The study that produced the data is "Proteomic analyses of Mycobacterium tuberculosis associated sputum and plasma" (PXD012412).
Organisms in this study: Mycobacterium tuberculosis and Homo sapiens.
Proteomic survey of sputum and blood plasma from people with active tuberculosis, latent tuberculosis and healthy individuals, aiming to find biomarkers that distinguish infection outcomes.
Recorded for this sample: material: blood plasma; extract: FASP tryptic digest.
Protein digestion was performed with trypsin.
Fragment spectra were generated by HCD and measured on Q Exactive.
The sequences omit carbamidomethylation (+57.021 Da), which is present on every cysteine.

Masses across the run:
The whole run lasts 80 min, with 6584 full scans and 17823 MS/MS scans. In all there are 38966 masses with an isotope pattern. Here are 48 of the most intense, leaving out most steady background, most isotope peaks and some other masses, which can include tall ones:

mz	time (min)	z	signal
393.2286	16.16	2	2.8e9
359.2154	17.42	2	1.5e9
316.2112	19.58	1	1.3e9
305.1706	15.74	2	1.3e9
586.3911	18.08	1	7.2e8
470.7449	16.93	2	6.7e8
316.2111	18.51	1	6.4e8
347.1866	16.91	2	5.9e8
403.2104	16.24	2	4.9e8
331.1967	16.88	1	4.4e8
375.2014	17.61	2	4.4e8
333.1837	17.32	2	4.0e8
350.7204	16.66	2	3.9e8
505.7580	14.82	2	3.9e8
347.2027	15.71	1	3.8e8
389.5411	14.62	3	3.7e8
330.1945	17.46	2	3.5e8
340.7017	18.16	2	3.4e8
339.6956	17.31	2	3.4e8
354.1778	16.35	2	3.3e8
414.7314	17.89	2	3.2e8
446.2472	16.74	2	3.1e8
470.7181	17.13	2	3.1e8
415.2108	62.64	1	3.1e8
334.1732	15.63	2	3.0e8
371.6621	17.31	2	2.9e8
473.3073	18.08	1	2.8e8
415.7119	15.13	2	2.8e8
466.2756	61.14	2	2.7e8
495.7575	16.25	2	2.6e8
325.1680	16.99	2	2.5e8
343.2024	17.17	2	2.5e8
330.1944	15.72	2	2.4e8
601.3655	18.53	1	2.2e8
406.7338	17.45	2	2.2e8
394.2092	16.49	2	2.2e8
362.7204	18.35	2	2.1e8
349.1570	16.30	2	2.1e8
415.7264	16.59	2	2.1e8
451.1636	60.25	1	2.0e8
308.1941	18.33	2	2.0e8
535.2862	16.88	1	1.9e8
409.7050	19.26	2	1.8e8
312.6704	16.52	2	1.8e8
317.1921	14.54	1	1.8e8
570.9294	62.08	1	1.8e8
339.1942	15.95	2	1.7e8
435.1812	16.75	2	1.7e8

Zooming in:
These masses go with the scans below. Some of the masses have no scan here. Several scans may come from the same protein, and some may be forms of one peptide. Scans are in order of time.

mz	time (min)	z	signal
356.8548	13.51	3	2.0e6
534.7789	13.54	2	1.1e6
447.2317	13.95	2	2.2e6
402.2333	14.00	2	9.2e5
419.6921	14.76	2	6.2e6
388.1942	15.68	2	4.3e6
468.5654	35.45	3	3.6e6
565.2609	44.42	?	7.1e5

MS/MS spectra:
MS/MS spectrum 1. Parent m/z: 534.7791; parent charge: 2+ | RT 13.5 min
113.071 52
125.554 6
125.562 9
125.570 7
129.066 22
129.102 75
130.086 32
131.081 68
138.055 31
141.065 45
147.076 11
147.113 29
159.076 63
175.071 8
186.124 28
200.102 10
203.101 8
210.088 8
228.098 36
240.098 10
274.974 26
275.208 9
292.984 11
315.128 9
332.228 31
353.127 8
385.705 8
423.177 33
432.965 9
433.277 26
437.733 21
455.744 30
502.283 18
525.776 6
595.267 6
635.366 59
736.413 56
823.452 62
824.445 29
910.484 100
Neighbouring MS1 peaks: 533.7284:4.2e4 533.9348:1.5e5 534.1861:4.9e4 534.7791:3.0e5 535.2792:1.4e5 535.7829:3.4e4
Fragment assignments: [(129.102, "y1-H2O"), (130.086, "y1-NH3"), (131.081, "a2"), (141.065, "b2-H2O"), (147.076, "SS-CO internal"), (147.113, "y1"), (159.076, "b2"), (175.071, "SS internal"), (186.124, "GK internal"), (203.101, "TT internal"), (228.098, "b3-H2O"), (275.208, "y2"), (315.128, "b4-H2O"), (332.228, "y3"), (433.277, "y4"), (455.744, "y9(2+)"), (525.776, "p-H2O(2+)"), (635.366, "y6"), (736.413, "y7"), (823.452, "y8"), (910.484, "y9")]
Rank 1: GTSSTTTTGKK
Estimated probability: 99%

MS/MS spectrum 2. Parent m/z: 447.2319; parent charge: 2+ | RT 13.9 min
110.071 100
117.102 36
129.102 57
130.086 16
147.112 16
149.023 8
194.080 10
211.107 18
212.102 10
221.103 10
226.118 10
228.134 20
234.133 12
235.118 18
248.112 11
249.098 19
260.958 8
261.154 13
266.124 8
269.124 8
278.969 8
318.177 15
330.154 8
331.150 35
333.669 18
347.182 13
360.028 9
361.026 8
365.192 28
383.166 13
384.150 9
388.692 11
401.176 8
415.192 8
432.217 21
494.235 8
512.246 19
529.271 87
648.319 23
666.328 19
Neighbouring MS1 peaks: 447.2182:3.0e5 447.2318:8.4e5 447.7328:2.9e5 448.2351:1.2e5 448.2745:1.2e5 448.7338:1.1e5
Fragment assignments: [(110.071, "imm H"), (129.102, "y1-H2O"), (130.086, "y1-NH3"), (147.112, "y1"), (211.107, "b2-NH3"), (212.102, "PN internal"), (228.134, "b2"), (235.118, "HP internal"), (261.154, "y2"), (266.124, "QH internal"), (269.124, "PNG internal"), (318.177, "y3"), (333.669, "y6(2+)"), (347.182, "b3-H2O"), (365.192, "b3"), (383.166, "PNGN internal"), (415.192, "y4-NH3"), (432.217, "y4"), (512.246, "y5-NH3"), (529.271, "y5"), (666.328, "y6")]
Rank 1: VQHPNGNK
Estimated probability: 99%

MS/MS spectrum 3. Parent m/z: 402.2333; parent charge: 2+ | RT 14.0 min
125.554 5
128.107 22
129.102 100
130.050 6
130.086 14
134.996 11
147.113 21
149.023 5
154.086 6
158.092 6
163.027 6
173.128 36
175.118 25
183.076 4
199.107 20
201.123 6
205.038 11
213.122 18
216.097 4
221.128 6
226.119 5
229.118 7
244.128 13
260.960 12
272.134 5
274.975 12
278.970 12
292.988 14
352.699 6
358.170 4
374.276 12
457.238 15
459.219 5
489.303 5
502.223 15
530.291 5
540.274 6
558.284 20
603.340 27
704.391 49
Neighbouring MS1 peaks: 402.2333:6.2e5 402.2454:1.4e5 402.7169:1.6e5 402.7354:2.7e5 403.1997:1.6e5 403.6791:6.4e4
Fragment assignments: [(129.102, "y1-H2O"), (130.086, "y1-NH3"), (147.113, "y1"), (173.128, "a2"), (201.123, "b2"), (352.699, "y6(2+)"), (358.170, "NDK internal"), (374.276, "y3"), (457.238, "NDKV internal"), (459.219, "TNDK internal"), (489.303, "y4"), (530.291, "a5"), (540.274, "b5-H2O"), (558.284, "b5"), (603.340, "y5"), (704.391, "y6")]
Rank 1: VTNDKVK
Estimated probability: 99%

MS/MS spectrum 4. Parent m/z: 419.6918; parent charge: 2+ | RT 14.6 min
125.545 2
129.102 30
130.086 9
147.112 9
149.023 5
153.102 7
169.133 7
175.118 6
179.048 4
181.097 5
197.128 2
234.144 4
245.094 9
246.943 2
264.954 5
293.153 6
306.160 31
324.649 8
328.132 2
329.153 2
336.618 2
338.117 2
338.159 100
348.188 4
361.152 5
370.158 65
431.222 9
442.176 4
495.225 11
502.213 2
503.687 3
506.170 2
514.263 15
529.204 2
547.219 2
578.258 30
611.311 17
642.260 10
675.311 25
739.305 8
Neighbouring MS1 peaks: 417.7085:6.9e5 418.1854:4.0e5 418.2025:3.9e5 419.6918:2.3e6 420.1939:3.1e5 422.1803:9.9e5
Fragment assignments: [(129.102, "y1-H2O"), (130.086, "y1-NH3"), (147.112, "y1"), (169.133, "a2"), (197.128, "b2"), (234.144, "y2"), (338.159, "y6-CH4SO(2+)"), (348.188, "y3"), (361.152, "y6-H2O(2+)"), (370.158, "y6(2+)"), (431.222, "y4-CH4SO"), (495.225, "y4"), (506.170, "PM[+15.9949]M[+15.9949]N internal"), (578.258, "y5-CH4SO"), (642.260, "y5"), (675.311, "y6-CH4SO"), (739.305, "y6")]
Rank 1: VPM[+15.9949]M[+15.9949]NSK
Estimated probability: 99%

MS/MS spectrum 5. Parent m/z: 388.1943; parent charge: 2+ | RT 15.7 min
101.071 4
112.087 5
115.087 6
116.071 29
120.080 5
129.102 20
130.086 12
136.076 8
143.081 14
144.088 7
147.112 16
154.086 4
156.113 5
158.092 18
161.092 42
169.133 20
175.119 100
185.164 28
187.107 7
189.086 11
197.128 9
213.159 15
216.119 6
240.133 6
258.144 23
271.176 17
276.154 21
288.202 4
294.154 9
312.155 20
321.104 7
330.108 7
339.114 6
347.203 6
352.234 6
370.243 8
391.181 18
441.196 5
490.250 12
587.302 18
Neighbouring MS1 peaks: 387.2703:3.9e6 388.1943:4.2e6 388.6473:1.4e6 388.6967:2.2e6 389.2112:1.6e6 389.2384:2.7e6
Fragment assignments: [(129.102, "y1-H2O"), (130.086, "y1-NH3"), (147.112, "y1"), (161.092, "a2"), (189.086, "b2"), (258.144, "a3"), (276.154, "y2"), (294.154, "y5(2+)"), (312.155, "PVD internal"), (391.181, "y3"), (441.196, "PVDE internal"), (490.250, "y4"), (587.302, "y5")]
Rank 1: TSPVDEK
Estimated probability: 99%

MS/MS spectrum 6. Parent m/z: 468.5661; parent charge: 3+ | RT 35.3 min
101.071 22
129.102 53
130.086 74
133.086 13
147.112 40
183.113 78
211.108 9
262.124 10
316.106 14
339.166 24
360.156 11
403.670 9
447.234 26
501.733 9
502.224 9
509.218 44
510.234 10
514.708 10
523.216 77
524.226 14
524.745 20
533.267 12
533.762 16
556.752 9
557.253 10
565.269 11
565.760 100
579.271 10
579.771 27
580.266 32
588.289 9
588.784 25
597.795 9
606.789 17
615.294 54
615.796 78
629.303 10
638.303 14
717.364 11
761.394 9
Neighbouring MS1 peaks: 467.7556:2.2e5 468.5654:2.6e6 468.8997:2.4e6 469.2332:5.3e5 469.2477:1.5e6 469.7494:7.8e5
Fragment assignments: no ion series assigned
Rank 1: unidentified

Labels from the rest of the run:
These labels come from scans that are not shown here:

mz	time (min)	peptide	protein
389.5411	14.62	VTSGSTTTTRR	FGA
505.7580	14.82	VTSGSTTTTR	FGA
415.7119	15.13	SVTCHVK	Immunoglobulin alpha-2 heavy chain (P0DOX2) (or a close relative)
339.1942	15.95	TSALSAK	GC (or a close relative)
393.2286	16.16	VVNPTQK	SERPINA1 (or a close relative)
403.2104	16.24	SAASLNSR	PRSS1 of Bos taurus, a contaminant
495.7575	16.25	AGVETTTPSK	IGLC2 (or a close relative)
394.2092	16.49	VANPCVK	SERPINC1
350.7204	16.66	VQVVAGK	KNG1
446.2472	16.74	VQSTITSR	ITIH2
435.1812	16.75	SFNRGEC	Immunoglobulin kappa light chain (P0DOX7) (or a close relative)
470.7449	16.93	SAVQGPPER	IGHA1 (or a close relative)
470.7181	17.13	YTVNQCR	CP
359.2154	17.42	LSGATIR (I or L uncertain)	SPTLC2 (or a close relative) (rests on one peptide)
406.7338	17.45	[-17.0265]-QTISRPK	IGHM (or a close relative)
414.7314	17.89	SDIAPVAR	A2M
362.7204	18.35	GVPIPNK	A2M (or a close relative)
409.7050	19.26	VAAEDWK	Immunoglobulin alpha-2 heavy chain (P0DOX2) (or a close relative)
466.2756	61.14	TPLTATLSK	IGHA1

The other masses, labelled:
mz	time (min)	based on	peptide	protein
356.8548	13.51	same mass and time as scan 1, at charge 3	GTSSTTTTGKK	PLG
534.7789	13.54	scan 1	GTSSTTTTGKK	PLG
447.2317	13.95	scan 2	VQHPNGNK	IGHM (or a close relative)
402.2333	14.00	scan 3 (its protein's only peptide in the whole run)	VTNDKVK	HABP2 (rests on one peptide)
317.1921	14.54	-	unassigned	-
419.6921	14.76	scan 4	VPM[+15.9949]M[+15.9949]NSK	SERPING1
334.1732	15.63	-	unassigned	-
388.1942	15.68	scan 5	TSPVDEK	AGT
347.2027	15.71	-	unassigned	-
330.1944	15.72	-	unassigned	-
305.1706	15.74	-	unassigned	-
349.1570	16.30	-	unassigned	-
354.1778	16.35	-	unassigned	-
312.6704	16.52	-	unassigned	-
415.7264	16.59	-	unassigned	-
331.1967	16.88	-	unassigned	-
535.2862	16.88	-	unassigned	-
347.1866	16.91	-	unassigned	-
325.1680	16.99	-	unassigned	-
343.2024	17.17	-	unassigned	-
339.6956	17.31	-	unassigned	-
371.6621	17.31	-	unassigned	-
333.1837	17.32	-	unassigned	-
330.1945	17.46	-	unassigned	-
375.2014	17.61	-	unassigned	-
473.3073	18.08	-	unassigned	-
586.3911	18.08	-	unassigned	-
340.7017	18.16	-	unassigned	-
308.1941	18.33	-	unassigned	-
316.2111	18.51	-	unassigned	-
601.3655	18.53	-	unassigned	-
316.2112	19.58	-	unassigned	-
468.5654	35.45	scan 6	unassigned	-
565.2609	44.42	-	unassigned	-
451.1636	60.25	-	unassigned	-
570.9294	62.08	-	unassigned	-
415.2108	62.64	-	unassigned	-